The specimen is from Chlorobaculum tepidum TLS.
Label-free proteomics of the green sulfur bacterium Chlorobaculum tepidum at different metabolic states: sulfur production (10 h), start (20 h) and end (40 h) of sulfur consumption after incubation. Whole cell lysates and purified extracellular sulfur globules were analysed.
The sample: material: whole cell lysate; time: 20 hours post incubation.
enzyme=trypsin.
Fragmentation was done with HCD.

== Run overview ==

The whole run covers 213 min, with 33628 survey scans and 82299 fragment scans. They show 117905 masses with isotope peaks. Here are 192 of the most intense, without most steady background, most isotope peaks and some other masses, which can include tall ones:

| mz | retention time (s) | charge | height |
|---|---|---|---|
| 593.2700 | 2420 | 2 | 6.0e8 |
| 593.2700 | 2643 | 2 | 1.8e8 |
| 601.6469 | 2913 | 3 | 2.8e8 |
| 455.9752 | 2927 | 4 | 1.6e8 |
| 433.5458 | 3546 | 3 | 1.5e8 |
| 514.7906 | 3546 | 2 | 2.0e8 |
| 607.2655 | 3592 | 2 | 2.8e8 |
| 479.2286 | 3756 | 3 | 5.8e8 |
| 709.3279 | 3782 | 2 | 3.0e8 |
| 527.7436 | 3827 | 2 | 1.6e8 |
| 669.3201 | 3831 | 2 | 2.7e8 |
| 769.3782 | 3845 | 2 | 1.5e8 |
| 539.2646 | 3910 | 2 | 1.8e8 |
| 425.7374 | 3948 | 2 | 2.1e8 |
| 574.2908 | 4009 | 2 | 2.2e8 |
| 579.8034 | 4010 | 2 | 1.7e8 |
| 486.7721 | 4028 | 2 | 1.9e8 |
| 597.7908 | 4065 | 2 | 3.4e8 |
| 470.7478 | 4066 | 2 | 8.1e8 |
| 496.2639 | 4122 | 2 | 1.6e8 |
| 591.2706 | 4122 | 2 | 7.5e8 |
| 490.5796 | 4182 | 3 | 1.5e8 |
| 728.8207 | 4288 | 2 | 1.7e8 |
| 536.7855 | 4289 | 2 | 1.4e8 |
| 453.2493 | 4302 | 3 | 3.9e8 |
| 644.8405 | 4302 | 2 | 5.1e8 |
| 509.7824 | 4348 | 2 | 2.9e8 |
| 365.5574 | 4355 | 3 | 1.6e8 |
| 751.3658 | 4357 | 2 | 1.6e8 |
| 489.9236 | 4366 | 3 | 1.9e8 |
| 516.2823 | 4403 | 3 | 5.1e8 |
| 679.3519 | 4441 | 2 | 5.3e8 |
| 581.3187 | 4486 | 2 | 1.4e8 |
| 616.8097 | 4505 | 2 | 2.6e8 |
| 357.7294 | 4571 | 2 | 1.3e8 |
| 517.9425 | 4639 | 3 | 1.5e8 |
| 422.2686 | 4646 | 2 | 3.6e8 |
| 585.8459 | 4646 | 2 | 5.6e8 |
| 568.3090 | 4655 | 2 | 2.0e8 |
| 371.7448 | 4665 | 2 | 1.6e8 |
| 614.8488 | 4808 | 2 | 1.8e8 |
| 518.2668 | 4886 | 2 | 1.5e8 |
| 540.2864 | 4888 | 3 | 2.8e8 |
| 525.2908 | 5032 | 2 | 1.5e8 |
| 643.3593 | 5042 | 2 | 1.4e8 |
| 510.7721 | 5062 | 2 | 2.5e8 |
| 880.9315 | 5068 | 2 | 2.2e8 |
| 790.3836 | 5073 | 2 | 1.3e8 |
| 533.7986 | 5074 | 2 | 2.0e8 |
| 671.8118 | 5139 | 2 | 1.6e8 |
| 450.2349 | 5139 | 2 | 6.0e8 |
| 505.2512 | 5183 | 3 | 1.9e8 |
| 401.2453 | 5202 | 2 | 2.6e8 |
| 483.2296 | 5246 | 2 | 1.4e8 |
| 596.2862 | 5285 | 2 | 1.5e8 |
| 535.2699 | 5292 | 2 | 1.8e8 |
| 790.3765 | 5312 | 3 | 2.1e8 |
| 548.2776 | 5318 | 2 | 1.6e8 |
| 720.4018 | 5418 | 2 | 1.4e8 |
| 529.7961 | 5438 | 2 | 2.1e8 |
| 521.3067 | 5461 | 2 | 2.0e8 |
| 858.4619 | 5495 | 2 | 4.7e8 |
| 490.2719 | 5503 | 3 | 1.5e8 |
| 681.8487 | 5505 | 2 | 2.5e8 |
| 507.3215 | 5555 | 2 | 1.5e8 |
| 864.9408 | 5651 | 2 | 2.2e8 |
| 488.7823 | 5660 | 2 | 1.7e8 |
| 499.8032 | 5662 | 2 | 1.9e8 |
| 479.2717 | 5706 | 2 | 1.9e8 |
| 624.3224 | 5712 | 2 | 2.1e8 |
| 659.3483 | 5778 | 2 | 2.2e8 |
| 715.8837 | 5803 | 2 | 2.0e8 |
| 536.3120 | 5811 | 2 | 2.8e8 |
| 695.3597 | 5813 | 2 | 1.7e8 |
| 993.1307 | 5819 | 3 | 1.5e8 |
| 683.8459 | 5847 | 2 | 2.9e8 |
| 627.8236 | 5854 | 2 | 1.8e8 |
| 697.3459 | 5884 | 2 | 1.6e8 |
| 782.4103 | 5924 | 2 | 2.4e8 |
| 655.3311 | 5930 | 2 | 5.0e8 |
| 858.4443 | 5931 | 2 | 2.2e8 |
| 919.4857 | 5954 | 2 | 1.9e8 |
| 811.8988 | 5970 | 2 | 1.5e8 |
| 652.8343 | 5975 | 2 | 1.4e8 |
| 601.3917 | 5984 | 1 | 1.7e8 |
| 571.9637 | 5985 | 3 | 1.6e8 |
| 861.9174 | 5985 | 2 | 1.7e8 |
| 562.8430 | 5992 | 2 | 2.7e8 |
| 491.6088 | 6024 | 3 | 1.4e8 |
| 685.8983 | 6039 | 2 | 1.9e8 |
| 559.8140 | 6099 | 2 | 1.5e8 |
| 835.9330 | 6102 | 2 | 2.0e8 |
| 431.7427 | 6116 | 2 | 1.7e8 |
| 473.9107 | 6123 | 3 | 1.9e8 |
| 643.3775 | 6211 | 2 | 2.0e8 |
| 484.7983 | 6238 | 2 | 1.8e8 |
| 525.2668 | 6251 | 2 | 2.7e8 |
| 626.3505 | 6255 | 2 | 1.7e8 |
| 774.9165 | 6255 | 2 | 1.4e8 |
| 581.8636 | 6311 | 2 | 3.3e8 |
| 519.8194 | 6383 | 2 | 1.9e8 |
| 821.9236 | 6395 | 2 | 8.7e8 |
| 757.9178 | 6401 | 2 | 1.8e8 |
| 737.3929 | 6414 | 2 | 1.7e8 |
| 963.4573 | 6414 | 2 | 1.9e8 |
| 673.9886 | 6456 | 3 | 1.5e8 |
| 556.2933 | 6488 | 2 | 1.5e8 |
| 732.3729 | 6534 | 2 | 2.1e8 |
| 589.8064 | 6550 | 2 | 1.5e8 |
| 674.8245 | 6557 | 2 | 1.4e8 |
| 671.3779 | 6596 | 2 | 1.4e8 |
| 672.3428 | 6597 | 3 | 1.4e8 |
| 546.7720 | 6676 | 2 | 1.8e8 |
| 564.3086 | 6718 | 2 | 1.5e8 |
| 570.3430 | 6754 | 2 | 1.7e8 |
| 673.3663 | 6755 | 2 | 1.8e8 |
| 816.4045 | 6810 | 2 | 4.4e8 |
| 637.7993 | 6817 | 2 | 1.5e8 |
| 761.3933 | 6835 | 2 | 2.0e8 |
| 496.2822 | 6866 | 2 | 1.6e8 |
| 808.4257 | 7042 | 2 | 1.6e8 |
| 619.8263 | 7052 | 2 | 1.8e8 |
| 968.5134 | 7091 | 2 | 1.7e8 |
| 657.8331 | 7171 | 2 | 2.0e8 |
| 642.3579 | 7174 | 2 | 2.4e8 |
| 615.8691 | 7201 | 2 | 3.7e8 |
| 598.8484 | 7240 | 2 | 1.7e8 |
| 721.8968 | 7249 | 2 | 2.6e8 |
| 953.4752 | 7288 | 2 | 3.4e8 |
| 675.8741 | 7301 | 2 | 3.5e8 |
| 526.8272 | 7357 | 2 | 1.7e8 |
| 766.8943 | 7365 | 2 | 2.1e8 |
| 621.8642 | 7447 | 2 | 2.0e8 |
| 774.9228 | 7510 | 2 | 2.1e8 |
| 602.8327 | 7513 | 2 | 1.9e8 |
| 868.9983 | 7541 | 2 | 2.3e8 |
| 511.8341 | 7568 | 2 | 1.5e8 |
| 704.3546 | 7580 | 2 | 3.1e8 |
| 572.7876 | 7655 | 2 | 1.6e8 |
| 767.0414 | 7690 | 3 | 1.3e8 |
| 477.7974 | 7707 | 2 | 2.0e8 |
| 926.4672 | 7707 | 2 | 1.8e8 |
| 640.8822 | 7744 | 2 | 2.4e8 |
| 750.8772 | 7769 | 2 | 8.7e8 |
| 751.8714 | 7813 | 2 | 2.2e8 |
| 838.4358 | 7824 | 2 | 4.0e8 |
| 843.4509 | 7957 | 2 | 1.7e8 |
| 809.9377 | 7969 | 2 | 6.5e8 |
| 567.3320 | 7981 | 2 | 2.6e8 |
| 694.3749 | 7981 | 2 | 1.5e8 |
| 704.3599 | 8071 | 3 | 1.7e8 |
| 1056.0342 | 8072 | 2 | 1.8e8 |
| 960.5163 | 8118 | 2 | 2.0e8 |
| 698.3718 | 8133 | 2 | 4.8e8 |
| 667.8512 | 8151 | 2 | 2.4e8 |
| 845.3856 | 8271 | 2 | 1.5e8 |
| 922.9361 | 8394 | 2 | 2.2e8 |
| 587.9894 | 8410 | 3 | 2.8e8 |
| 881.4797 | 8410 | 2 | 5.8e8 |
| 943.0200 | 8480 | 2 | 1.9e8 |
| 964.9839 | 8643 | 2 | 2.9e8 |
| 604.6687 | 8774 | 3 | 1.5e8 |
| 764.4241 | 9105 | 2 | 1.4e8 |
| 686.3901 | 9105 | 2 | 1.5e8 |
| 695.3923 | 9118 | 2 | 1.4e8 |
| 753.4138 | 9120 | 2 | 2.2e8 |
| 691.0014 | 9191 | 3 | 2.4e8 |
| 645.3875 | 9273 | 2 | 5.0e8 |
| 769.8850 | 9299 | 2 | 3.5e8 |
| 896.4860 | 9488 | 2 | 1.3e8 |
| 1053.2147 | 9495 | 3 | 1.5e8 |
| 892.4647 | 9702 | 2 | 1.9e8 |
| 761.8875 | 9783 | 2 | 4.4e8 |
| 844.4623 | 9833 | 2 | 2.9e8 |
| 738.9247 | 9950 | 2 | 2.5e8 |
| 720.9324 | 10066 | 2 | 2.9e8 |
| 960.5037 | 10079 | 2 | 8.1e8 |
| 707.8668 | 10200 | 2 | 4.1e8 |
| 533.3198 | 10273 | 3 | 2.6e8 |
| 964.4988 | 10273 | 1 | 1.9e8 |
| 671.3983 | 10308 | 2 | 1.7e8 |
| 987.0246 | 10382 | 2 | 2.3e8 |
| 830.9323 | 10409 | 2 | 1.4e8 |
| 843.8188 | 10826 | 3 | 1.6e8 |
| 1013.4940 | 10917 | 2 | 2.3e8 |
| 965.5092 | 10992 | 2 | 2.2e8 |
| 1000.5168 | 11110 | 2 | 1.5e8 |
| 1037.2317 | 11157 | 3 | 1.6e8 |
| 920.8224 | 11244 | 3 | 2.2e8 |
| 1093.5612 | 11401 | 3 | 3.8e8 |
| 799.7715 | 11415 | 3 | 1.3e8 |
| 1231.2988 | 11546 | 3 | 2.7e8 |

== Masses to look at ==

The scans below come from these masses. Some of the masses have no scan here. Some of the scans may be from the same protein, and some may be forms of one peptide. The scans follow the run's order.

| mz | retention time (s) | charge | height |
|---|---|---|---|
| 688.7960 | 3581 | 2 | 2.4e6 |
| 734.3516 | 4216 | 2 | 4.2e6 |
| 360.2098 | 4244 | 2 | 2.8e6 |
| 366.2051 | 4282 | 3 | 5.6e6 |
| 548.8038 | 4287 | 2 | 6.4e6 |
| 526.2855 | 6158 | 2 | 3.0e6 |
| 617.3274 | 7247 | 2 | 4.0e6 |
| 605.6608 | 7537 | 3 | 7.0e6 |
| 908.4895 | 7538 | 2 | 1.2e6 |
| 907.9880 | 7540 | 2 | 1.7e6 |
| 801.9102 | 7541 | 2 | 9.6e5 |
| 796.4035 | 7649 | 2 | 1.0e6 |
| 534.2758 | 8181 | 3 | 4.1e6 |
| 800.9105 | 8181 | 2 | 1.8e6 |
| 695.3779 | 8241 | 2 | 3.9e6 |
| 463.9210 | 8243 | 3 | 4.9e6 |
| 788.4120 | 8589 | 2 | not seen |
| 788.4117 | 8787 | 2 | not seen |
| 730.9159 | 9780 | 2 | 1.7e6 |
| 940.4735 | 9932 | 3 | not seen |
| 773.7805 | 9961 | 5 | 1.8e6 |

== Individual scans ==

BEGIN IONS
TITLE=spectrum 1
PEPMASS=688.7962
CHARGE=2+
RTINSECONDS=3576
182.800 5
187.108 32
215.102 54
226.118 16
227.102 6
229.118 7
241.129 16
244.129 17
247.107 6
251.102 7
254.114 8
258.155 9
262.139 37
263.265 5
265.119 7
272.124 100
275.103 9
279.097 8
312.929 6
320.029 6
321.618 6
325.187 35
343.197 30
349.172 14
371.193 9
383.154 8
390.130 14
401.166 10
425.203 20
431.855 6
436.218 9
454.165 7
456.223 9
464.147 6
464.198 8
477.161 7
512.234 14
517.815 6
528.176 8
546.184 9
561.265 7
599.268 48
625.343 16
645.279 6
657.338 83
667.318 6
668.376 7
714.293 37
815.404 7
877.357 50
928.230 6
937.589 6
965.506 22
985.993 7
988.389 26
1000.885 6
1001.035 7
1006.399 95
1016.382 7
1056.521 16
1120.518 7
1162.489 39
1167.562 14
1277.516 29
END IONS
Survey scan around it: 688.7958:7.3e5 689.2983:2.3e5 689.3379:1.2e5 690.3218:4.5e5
Assignments: 262.139 is y2, 425.203 is y3, 512.234 is y4, 599.268 is y5, 714.293 is y6, 877.357 is y7, 1006.399 is y8, 1162.489 is y10, 1277.516 is y11, 215.102 is b2, 272.124 is b3, 371.193 is b4, 988.389 is y8-18, 254.114 is b3-18, 187.108 is a2, 244.129 is a3, 343.197 is a4, 229.118 is int VE, 251.102 is int SY, 279.097 is int YD, 401.166 is int DGVE
Ranking:
1. VDGVEYDSSYDK (confidence 0.99)
Protein: Tia invasion determinant-related protein (CT0517, Q8KF15)

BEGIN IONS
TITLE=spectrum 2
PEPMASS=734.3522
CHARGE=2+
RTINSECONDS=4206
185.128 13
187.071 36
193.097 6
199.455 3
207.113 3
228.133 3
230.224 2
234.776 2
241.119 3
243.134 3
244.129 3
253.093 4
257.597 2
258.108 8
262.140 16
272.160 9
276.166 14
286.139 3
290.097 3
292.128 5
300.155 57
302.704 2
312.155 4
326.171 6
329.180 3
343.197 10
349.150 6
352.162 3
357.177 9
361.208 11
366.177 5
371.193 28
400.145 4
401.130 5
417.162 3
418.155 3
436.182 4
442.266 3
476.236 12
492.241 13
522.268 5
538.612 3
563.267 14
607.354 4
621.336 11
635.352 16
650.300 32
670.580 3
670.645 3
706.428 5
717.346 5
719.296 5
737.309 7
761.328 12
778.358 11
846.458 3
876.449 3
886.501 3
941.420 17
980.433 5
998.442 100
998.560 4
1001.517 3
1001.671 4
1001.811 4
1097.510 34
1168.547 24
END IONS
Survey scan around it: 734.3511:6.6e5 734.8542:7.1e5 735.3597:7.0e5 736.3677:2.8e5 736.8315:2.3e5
Assignments: 262.140 is y2, 361.208 is y3, 476.236 is y4, 563.267 is y5, 650.300 is y6, 778.358 is y7, 941.420 is y8, 998.442 is y9, 1097.510 is y10, 1168.547 is y11, 187.071 is b2, 300.155 is b3, 371.193 is b4, 244.129 is y2-18, 343.197 is y3-18, 761.328 is y7-17, 980.433 is y9-18, 272.160 is a3, 185.128 is int IA, 228.133 is int AVG, 243.134 is int EI, 290.097 is int SSD, 292.128 is int YQ, 349.150 is int GYQ, 417.162 is int SDVD, 418.155 is int QSSD, 436.182 is int GYQS
Ranking:
1. GEIAVGYQSSDVDK (confidence 0.99)
Protein: Tia invasion determinant-related protein (CT0517, Q8KF15)

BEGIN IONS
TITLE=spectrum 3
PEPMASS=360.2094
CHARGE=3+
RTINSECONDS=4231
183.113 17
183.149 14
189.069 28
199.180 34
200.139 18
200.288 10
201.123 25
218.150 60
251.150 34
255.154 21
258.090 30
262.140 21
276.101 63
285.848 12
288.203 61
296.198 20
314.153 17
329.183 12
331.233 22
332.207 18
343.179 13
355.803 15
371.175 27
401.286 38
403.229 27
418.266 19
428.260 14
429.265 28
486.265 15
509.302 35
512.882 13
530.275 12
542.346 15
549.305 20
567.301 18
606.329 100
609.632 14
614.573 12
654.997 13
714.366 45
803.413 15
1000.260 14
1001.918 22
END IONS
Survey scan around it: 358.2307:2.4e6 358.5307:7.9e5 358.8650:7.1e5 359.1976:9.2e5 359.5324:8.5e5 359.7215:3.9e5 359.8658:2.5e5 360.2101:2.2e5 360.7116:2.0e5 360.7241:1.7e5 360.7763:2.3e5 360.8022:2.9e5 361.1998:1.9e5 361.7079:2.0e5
Assignments: nothing assigned
Ranking: no confident match

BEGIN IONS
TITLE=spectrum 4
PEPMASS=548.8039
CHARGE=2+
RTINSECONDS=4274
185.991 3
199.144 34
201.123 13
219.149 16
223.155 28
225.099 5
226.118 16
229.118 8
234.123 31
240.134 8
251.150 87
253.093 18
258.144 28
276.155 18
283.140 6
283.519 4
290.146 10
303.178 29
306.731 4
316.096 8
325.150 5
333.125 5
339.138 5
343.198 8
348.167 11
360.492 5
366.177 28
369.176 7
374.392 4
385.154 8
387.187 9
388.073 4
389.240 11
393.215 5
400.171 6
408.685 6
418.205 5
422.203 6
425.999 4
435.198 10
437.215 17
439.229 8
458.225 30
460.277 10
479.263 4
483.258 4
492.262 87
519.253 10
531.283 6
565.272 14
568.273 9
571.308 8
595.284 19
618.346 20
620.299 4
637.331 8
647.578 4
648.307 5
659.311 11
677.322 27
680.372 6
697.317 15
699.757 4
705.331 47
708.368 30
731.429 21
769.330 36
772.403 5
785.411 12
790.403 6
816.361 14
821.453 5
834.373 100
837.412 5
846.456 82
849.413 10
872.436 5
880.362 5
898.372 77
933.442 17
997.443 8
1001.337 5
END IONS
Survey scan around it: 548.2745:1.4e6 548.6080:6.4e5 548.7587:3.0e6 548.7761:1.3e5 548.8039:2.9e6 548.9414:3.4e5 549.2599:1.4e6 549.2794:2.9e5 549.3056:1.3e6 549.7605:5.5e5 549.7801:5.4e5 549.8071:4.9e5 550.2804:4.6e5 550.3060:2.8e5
Assignments: 276.155 is y2, 389.240 is y3, 460.277 is y4, 618.346 is y6, 731.429 is y7, 846.456 is y8, 492.262 is y9^2, 251.150 is b2, 366.177 is b3, 479.263 is b4, 637.331 is b6, 708.368 is b7, 821.453 is b8, 258.144 is y2-18, 483.258 is y9-18^2, 348.167 is b3-18, 223.155 is a2, 680.372 is a7, 343.198 is int ISAA, 387.187 is int DISA
Ranking:
1. LHDISAAIEK (confidence 0.99)
Protein: Methionine aminopeptidase (map, Q8KAJ2)
Likely also present: VVEGM[+15.9949]QFDR (2+), giving 199.144 is b2, 290.146 is y2, 437.215 is y3, 565.272 is y4, 769.330 is y6, 898.372 is y7, 997.443 is y8

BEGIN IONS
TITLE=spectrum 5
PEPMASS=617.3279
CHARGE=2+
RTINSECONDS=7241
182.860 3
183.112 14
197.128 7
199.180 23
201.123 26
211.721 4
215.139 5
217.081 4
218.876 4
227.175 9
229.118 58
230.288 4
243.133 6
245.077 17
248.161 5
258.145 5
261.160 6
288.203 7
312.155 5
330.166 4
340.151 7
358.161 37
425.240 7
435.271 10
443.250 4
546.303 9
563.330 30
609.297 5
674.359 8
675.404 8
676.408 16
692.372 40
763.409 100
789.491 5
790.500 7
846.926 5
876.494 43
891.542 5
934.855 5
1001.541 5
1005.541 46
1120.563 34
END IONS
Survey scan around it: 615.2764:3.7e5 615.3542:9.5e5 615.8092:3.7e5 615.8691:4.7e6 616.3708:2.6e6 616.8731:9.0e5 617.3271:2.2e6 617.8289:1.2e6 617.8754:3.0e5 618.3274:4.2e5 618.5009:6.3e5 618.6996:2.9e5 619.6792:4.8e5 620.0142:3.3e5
Assignments: 288.203 is y2, 435.271 is y3, 563.330 is y4, 692.372 is y5, 763.409 is y6, 876.494 is y7, 1005.541 is y8, 1120.563 is y9, 229.118 is b2, 358.161 is b3, 546.303 is y4-17, 674.359 is y5-18, 340.151 is b3-18, 201.123 is a2, 330.166 is a3, 215.139 is int EL-28, 217.081 is int DE-28, 243.133 is int EL, 245.077 is int DE, 261.160 is int FI
Ranking:
1. LDELAEQFIR (confidence 0.99)
Protein: Methionine aminopeptidase (map, Q8KAJ2)

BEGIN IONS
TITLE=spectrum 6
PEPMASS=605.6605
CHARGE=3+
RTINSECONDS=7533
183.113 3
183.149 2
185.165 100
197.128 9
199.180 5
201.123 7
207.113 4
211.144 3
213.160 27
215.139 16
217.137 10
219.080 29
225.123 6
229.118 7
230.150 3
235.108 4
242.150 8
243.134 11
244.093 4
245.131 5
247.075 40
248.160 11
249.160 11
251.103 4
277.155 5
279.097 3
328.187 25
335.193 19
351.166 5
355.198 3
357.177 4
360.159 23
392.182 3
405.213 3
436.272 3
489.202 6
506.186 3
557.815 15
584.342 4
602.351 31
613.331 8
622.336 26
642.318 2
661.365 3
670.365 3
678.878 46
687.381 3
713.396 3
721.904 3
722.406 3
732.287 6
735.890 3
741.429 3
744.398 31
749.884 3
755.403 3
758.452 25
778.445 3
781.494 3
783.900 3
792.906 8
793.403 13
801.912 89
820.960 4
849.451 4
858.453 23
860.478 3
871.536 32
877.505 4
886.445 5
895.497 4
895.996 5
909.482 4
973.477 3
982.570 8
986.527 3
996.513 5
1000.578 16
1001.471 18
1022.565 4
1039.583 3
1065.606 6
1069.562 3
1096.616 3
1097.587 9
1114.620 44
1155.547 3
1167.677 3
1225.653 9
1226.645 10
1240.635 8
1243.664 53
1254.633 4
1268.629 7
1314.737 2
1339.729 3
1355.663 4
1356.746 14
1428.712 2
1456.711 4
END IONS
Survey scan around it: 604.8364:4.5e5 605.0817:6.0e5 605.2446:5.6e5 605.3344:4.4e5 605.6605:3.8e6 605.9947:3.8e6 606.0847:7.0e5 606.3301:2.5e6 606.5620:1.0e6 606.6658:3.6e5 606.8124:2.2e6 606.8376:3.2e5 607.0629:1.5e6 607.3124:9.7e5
Assignments: 248.160 is y2, 335.193 is y3, 602.351 is y6, 758.452 is y7, 871.536 is y8, 436.272 is y8^2, 1000.578 is y9, 1114.620 is y10, 557.815 is y10^2, 1243.664 is y11, 622.336 is y11^2, 1356.746 is y12, 678.878 is y12^2, 744.398 is y13^2, 801.912 is y14^2, 858.453 is y15^2, 213.160 is b2, 328.187 is b3, 230.150 is y2-18, 584.342 is y6-18, 741.429 is y7-17, 982.570 is y9-18, 1096.616 is y10-18, 1097.587 is y10-17, 1225.653 is y11-18, 1226.645 is y11-17, 613.331 is y11-18^2, 1339.729 is y12-17, 670.365 is y12-17^2, 735.890 is y13-17^2, 792.906 is y14-18^2, 793.403 is y14-17^2, 849.451 is y15-18^2, 185.165 is a2, 183.113 is int IS-18, 201.123 is int IS, 215.139 is int LE-28, 217.137 is int ML-28, 219.080 is int DM-28, 225.123 is int LE-18, 229.118 is int LD, 243.134 is int LE, 244.093 is int EN, 245.131 is int ML, 247.075 is int DM, 355.198 is int PGIS, 357.177 is int LEN, 360.159 is int LDM, 489.202 is int DMLE
Ranking:
1. VLDMLENEIRPGISTK (confidence 0.99)
Protein: Methionine aminopeptidase (map, Q8KAJ2)

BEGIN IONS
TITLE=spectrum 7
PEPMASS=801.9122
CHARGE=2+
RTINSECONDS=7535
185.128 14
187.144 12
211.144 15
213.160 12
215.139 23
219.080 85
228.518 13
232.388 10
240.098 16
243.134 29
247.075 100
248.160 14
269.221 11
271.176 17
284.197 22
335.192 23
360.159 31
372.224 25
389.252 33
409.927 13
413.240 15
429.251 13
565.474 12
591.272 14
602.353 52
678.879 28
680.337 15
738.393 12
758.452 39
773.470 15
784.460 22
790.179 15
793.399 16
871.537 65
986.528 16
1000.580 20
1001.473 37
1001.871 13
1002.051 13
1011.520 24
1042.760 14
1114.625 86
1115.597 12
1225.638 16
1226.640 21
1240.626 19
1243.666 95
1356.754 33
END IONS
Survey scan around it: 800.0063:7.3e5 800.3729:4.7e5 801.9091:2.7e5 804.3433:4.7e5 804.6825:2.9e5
Relative to scan 6, this peptide measures about 212.15 Da lighter. The peaks in common include scan 6's y6, y7, y8, y9, y10, y11, y12 and y12^2.
Assignments: 248.160 is y2, 335.192 is y3, 602.353 is y6, 758.452 is y7, 871.537 is y8, 1000.580 is y9, 1114.625 is y10, 1243.666 is y11, 1356.754 is y12, 678.879 is y12^2, 247.075 is b2, 360.159 is b3, 1001.473 is b8, 1226.640 is y11-17, 219.080 is a2, 793.399 is p-17^2, 215.139 is int LE-28, 243.134 is int LE
Ranking:
1. DMLENEIRPGISTK (confidence 0.99)
Protein: Methionine aminopeptidase (map, Q8KAJ2)

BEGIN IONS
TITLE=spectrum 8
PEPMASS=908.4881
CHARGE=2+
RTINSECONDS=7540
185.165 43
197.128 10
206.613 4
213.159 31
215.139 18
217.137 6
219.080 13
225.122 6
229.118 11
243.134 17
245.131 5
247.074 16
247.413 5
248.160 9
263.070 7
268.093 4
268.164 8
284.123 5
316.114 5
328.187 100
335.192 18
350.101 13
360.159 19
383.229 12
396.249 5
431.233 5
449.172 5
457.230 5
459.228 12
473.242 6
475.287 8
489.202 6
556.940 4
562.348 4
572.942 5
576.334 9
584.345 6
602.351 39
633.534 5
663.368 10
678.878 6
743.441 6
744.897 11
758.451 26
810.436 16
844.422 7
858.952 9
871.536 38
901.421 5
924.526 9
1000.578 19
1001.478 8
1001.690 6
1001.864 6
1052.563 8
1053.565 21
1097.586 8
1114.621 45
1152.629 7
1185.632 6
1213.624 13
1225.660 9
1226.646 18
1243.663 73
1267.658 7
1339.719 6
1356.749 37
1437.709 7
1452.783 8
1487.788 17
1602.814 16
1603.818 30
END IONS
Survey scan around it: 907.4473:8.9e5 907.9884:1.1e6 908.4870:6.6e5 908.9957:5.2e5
Assignments: 248.160 is y2, 335.192 is y3, 602.351 is y6, 758.451 is y7, 871.536 is y8, 1000.578 is y9, 1114.621 is y10, 1243.663 is y11, 1356.749 is y12, 678.878 is y12^2, 1487.788 is y13, 1602.814 is y14, 213.159 is b2, 328.187 is b3, 459.228 is b4, 1213.624 is b10, 584.345 is y6-18, 1097.586 is y10-17, 1225.660 is y11-18, 1226.646 is y11-17, 1339.719 is y12-17, 185.165 is a2, 431.233 is a4, 1185.632 is a10, 215.139 is int LE-28, 217.137 is int ML-28, 219.080 is int DM-28, 225.122 is int LE-18, 229.118 is int LD, 243.134 is int LE, 245.131 is int ML, 247.074 is int DM, 268.164 is int PGI, 360.159 is int LDM, 473.242 is int LDML, 489.202 is int DMLE, 1603.818 is y14 M+1
Ranking:
1. VLDMLENEIRPGISTK isolated at M+1 (confidence 0.99)
Protein: Methionine aminopeptidase (map, Q8KAJ2)

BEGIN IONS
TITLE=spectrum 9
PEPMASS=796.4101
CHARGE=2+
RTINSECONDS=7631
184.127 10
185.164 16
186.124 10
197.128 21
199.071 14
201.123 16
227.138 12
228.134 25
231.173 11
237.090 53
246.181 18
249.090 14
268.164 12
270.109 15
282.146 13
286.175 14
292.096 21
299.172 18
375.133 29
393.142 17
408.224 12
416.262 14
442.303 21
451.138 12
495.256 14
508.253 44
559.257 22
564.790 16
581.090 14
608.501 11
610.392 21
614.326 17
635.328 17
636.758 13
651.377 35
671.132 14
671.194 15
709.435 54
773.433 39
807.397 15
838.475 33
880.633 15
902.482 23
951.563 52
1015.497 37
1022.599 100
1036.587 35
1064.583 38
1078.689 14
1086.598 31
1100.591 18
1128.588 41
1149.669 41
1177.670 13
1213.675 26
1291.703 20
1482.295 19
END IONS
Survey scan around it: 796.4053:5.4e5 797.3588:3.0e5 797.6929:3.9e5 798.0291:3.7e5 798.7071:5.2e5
Assignments: 416.262 is y4, 773.433 is y7, 902.482 is y8, 1086.598 is y10, 292.096 is b3, 393.142 is b4, 709.435 is y7-64, 838.475 is y8-64, 951.563 is y9-64, 1022.599 is y10-64, 375.133 is b4-18, 559.257 is b6-18
Ranking:
1. SGM[+15.9949]TLAIEPM[+15.9949]IALGR (confidence 0.90)
Protein: Methionine aminopeptidase (map, Q8KAJ2)

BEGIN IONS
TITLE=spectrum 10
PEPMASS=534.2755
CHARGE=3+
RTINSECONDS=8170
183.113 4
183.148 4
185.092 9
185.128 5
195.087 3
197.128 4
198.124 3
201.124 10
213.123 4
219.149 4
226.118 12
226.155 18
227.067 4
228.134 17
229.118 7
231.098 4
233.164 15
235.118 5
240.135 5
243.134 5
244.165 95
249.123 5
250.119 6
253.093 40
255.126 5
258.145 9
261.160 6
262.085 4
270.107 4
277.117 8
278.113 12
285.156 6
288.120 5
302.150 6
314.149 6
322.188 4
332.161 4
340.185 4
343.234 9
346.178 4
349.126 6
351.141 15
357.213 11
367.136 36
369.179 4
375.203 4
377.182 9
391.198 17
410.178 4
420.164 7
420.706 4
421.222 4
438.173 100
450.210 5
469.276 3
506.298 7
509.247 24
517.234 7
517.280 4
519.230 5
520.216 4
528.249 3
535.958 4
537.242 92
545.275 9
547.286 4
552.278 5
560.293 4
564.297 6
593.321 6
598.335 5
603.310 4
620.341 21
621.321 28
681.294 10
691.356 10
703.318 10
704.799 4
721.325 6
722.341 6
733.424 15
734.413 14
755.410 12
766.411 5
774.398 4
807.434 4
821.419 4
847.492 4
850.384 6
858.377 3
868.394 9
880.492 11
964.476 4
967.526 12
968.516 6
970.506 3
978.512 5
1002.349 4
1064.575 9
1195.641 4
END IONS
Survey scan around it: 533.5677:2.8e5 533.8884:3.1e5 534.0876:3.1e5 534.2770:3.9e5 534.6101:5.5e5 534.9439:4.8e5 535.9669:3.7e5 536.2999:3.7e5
Assignments: 244.165 is y2, 343.234 is y3, 506.298 is y4, 620.341 is y5, 733.424 is y6, 880.492 is y7, 967.526 is y8, 1064.575 is y9, 253.093 is b2, 367.136 is b3, 438.173 is b4, 537.242 is b5, 721.325 is b7, 868.394 is b8, 226.155 is y2-18, 603.310 is y5-17, 349.126 is b3-18, 420.164 is b4-18, 519.230 is b5-18, 520.216 is b5-17, 703.318 is b7-18, 850.384 is b8-18, 410.178 is a4, 509.247 is a5, 185.092 is int PS, 197.128 is int VP, 228.134 is int LN, 233.164 is int FL-28, 250.119 is int NY-28, 261.160 is int FL, 278.113 is int NY, 285.156 is int NAV, 314.149 is int PSF-18, 332.161 is int PSF, 375.203 is int FLN, 377.182 is int NYV, 391.198 is int LNY
Ranking:
1. DHNAVPSFLNYVPK (confidence 0.99)
Protein: Methionine aminopeptidase (map, Q8KAJ2)

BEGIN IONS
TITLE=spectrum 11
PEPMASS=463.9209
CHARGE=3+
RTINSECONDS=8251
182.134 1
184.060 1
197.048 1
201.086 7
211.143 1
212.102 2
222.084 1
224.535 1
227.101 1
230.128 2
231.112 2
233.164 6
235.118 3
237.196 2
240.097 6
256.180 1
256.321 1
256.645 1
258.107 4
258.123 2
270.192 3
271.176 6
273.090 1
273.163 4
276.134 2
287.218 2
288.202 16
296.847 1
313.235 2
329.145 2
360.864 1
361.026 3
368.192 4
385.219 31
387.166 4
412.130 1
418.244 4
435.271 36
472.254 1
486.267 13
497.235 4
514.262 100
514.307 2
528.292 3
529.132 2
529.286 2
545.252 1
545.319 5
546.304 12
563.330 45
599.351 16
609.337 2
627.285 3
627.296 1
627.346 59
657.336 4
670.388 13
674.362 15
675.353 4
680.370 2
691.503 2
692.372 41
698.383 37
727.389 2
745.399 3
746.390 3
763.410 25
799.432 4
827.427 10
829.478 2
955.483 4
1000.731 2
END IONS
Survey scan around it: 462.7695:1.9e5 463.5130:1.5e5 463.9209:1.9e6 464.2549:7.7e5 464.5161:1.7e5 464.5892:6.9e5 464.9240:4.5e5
Against scan 5, this peptide measures about 156.10 Da heavier. Shared peaks include that scan's y2, y3, y4, y5 and y6. Moved by the same mass: that scan's b2 to 385.219 (b3 here), b3 to 514.262 (b4 here).
Assignments: 288.202 is y2, 435.271 is y3, 563.330 is y4, 692.372 is y5, 763.410 is y6, 270.192 is b2, 385.219 is b3, 514.262 is b4, 627.346 is b5, 698.383 is b6, 827.427 is b7, 955.483 is b8, 271.176 is y2-17, 418.244 is y3-17, 545.319 is y4-18, 546.304 is y4-17, 674.362 is y5-18, 745.399 is y6-18, 368.192 is b3-17, 497.235 is b4-17, 609.337 is b5-18, 680.370 is b6-18, 486.267 is a4, 599.351 is a5, 670.388 is a6, 799.432 is a7, 201.086 is int AE, 240.097 is int EQ-18, 258.107 is int EQ, 276.134 is int QF, 329.145 is int AEQ
Ranking:
1. RLDELAEQFIR (confidence 0.99)
Protein: Methionine aminopeptidase (map, Q8KAJ2)

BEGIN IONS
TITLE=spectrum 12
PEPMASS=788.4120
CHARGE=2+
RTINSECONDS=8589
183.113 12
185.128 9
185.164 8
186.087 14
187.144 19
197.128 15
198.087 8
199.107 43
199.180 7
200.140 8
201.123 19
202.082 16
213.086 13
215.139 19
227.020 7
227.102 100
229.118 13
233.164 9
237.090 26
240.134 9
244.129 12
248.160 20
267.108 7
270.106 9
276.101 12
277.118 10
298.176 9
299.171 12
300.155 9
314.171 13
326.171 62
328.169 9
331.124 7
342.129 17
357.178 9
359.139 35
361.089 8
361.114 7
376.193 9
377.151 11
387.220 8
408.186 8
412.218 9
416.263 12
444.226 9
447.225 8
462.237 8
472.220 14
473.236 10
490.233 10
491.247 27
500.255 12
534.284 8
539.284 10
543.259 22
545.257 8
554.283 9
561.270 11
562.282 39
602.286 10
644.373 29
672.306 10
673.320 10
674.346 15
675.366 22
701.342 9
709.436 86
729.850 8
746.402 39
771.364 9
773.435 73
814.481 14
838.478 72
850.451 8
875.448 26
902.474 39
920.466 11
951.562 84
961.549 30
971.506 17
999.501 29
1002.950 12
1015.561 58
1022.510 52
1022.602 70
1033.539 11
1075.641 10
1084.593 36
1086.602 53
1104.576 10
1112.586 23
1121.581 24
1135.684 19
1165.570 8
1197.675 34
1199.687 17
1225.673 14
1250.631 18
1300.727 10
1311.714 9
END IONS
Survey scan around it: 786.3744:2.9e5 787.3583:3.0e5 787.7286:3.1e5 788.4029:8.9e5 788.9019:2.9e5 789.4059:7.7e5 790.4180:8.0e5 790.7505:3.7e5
Against scan 9, this peptide measures about 16.00 Da lighter. Shared peaks include that scan's y4, y7, y8 and y10. Shifted by that mass: scan 9's b3 to 276.101, b4 to 377.151.
Assignments: 416.263 is y4, 773.435 is y7, 387.220 is y7^2, 902.474 is y8, 1015.561 is y9, 1086.602 is y10, 1199.687 is y11, 1300.727 is y12, 276.101 is b3, 377.151 is b4, 490.233 is b5, 561.270 is b6, 674.346 is b7, 709.436 is y7-64, 838.478 is y8-64, 951.562 is y9-64, 1022.602 is y10-64, 1135.684 is y11-64, 359.139 is b4-18, 472.220 is b5-18, 543.259 is b6-18, 462.237 is a5
Ranking:
1. SGMTLAIEPM[+15.9949]IALGR (confidence 0.99)
Protein: Methionine aminopeptidase (map, Q8KAJ2)
Likely also present: LDPEVFEAIANETK (2+), giving 229.118 is b2, 248.160 is y2, 326.171 is b3, 491.247 is y4, 554.283 is b5, 562.282 is y5, 675.366 is y6, 746.402 is y7, 875.448 is y8, 1022.510 is y9, 1121.581 is y10, 1250.631 is y11

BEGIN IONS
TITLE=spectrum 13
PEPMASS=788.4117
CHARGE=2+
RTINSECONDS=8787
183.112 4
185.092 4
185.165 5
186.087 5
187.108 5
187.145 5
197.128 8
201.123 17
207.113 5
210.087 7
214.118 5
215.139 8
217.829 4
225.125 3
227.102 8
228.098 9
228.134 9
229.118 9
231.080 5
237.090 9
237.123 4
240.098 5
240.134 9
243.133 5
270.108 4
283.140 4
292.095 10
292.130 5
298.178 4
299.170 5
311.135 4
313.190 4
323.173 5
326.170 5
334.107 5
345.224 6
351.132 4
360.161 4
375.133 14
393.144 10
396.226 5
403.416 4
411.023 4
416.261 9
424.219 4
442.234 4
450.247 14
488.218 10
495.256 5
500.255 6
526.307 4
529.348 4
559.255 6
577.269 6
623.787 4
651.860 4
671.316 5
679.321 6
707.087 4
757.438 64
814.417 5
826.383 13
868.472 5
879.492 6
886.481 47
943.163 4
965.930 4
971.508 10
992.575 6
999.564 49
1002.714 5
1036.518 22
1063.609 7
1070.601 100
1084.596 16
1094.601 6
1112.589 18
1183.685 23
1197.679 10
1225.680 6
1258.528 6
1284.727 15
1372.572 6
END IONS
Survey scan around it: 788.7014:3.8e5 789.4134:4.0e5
Against scan 9, this peptide measures about 16.00 Da lighter. The peaks in common include scan 9's b3, b4 and y4. Moved by the same mass: scan 9's y7 to 757.438, y8 to 886.481, y10 to 1070.601.
Assignments: 345.224 is y3, 416.261 is y4, 529.348 is y5, 757.438 is y7, 886.481 is y8, 999.564 is y9, 1070.601 is y10, 1183.685 is y11, 1284.727 is y12, 292.095 is b3, 393.144 is b4, 577.269 is b6, 868.472 is y8-18, 228.098 is b3-64, 375.133 is b4-18, 488.218 is b5-18, 559.255 is b6-18, 187.145 is int TL-28, 197.128 is int TL-18, 215.139 is int TL, 225.125 is int IE-18, 227.102 is int EP, 243.133 is int IE, 526.307 is int PMIAL
Ranking:
1. SGM[+15.9949]TLAIEPMIALGR (confidence 0.99)
Protein: Methionine aminopeptidase (map, Q8KAJ2)

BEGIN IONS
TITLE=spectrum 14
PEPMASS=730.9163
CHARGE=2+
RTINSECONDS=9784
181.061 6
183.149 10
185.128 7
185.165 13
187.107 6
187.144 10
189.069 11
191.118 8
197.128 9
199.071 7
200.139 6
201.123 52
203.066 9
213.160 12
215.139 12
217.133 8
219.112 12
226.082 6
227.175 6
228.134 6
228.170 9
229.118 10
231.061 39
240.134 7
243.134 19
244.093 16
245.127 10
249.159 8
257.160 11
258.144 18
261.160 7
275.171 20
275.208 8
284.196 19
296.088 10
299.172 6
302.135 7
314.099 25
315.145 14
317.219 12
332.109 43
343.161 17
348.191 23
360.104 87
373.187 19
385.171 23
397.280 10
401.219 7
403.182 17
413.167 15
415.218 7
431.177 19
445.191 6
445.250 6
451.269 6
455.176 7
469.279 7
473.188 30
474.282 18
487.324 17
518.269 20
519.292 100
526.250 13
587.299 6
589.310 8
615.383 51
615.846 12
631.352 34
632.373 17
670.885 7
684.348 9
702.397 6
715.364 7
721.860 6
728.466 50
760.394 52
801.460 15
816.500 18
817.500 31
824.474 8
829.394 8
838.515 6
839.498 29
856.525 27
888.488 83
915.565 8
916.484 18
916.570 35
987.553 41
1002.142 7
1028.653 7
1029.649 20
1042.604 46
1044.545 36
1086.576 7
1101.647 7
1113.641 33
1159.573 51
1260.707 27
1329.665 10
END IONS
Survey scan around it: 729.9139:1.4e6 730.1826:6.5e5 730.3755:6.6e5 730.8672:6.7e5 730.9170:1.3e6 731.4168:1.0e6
Assignments: 317.219 is y3, 487.324 is y5, 615.383 is y7, 728.466 is y8, 856.525 is y9, 1042.604 is y10, 1113.641 is y11, 1260.707 is y12, 201.123 is b2, 348.191 is b3, 839.498 is y9-17, 401.219 is b4-18, 587.299 is b5-18, 228.134 is int GLG, 284.196 is int LGI, 299.172 is int QLG
Ranking:
1. TVFAWQLGAGLGIK (confidence 0.99)
Protein: Tia invasion determinant-related protein (CT0517, Q8KF15)
Likely also present: ESDVIVALIPFQK (2+), giving 275.171 is y2, 332.109 is b3, 431.177 is b4, 519.292 is y4, 632.373 is y5, 816.500 is y7, 915.565 is y8, 1028.653 is y9

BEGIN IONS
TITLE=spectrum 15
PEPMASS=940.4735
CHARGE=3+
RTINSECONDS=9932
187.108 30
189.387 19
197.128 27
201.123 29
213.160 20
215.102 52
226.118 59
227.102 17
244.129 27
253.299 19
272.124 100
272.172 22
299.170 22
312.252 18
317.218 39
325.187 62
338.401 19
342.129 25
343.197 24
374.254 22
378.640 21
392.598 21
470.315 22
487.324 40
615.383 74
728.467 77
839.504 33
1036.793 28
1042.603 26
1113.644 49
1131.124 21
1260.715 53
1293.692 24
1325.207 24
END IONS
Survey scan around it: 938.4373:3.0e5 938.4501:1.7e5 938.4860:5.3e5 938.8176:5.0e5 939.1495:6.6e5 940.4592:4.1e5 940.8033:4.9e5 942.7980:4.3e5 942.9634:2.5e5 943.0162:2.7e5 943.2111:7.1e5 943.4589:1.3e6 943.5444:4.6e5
Assignments: 317.218 is y3, 487.324 is y5, 615.383 is y7, 728.467 is y8, 1042.603 is y10, 1113.644 is y11, 1260.715 is y12, 215.102 is b2, 272.124 is b3, 839.504 is y9-17, 187.108 is a2, 244.129 is a3, 201.123 is int TV, 299.170 is int QLG
Ranking:
1. VDGVEYDSSYDKTVFAWQLGAGLGIK isolated at M+1 (confidence 0.90)
Protein: Tia invasion determinant-related protein (CT0517, Q8KF15)

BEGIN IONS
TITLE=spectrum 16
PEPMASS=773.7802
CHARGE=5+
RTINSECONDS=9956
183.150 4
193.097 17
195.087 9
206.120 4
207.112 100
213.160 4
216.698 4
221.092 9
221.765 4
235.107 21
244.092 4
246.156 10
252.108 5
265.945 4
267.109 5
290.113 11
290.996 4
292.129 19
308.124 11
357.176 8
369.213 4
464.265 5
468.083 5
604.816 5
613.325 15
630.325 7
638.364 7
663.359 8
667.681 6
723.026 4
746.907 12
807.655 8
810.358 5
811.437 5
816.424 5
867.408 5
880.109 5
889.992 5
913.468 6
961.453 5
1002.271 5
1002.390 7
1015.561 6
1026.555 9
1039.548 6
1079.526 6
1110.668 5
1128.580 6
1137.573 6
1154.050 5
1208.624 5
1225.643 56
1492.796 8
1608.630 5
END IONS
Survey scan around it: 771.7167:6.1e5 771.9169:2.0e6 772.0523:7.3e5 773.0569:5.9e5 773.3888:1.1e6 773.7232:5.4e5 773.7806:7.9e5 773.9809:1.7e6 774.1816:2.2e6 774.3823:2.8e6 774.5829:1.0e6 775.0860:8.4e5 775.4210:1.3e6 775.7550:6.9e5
Assignments: 638.364 is y6, 1128.580 is y10, 1225.643 is y11, 613.325 is y11^2, 1492.796 is y14, 746.907 is y14^2, 811.437 is y15^2, 667.681 is y18^3, 1137.573 is y21^2, 880.109 is y25^3, 235.107 is b2, 292.129 is b3, 1208.624 is y11-17, 604.816 is y11-17^2, 207.112 is a2, 193.097 is int GY-28, 195.087 is int GH, 213.160 is int VI, 221.092 is int GY, 244.092 is int EN, 252.108 is int GHG, 267.109 is int HE, 290.113 is int GYS-18, 308.124 is int GYS, 357.176 is int IEN
Ranking:
1. SFGYSVIENMVGHGIGSELHEEPAVPNYGRPHTGVK (confidence 0.90)
Protein: Methionine aminopeptidase (map, Q8KAJ2)

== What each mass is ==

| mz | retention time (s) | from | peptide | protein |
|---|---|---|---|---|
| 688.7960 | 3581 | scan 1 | VDGVEYDSSYDK | Tia invasion determinant-related protein (Q8KF15) |
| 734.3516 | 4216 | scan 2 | GEIAVGYQSSDVDK | Tia invasion determinant-related protein (Q8KF15) |
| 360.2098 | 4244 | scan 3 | unlabelled | - |
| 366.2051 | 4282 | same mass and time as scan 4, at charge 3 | LHDISAAIEK | map |
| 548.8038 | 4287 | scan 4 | LHDISAAIEK | map |
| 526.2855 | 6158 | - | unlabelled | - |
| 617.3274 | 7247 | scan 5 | LDELAEQFIR | map |
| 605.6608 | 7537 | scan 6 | VLDMLENEIRPGISTK | map |
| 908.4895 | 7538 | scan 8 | VLDMLENEIRPGISTK isolated at M+1 | map |
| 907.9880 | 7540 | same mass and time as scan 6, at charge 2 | VLDMLENEIRPGISTK | map |
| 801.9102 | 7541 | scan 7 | DMLENEIRPGISTK | map |
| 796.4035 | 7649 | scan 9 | SGM[+15.9949]TLAIEPM[+15.9949]IALGR | map |
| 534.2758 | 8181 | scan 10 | DHNAVPSFLNYVPK | map |
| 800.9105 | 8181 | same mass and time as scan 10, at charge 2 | DHNAVPSFLNYVPK | map |
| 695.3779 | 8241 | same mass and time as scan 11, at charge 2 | RLDELAEQFIR | map |
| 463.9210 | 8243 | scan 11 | RLDELAEQFIR | map |
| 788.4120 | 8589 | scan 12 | SGMTLAIEPM[+15.9949]IALGR | map |
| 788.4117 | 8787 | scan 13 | SGM[+15.9949]TLAIEPMIALGR | map |
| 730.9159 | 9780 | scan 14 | TVFAWQLGAGLGIK | Tia invasion determinant-related protein (Q8KF15) |
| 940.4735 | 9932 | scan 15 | VDGVEYDSSYDKTVFAWQLGAGLGIK isolated at M+1 | Tia invasion determinant-related protein (Q8KF15) |
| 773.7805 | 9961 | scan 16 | SFGYSVIENMVGHGIGSELHEEPAVPNYGRPHTGVK | map |

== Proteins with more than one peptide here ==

- Scans 1, 2, 14 and 15: 4 peptides of Tia invasion determinant-related protein (CT0517, Q8KF15). These scans cover residues 76-89 and 152-177 of its 219 residues.
- Scans 4, 5, 6, 7, 8, 9, 10, 11, 12, 13 and 16: 8 peptides of Methionine aminopeptidase (map, Q8KAJ2). These scans cover residues 23-63, 152-161, 165-200 and 203-217 of its 257 residues.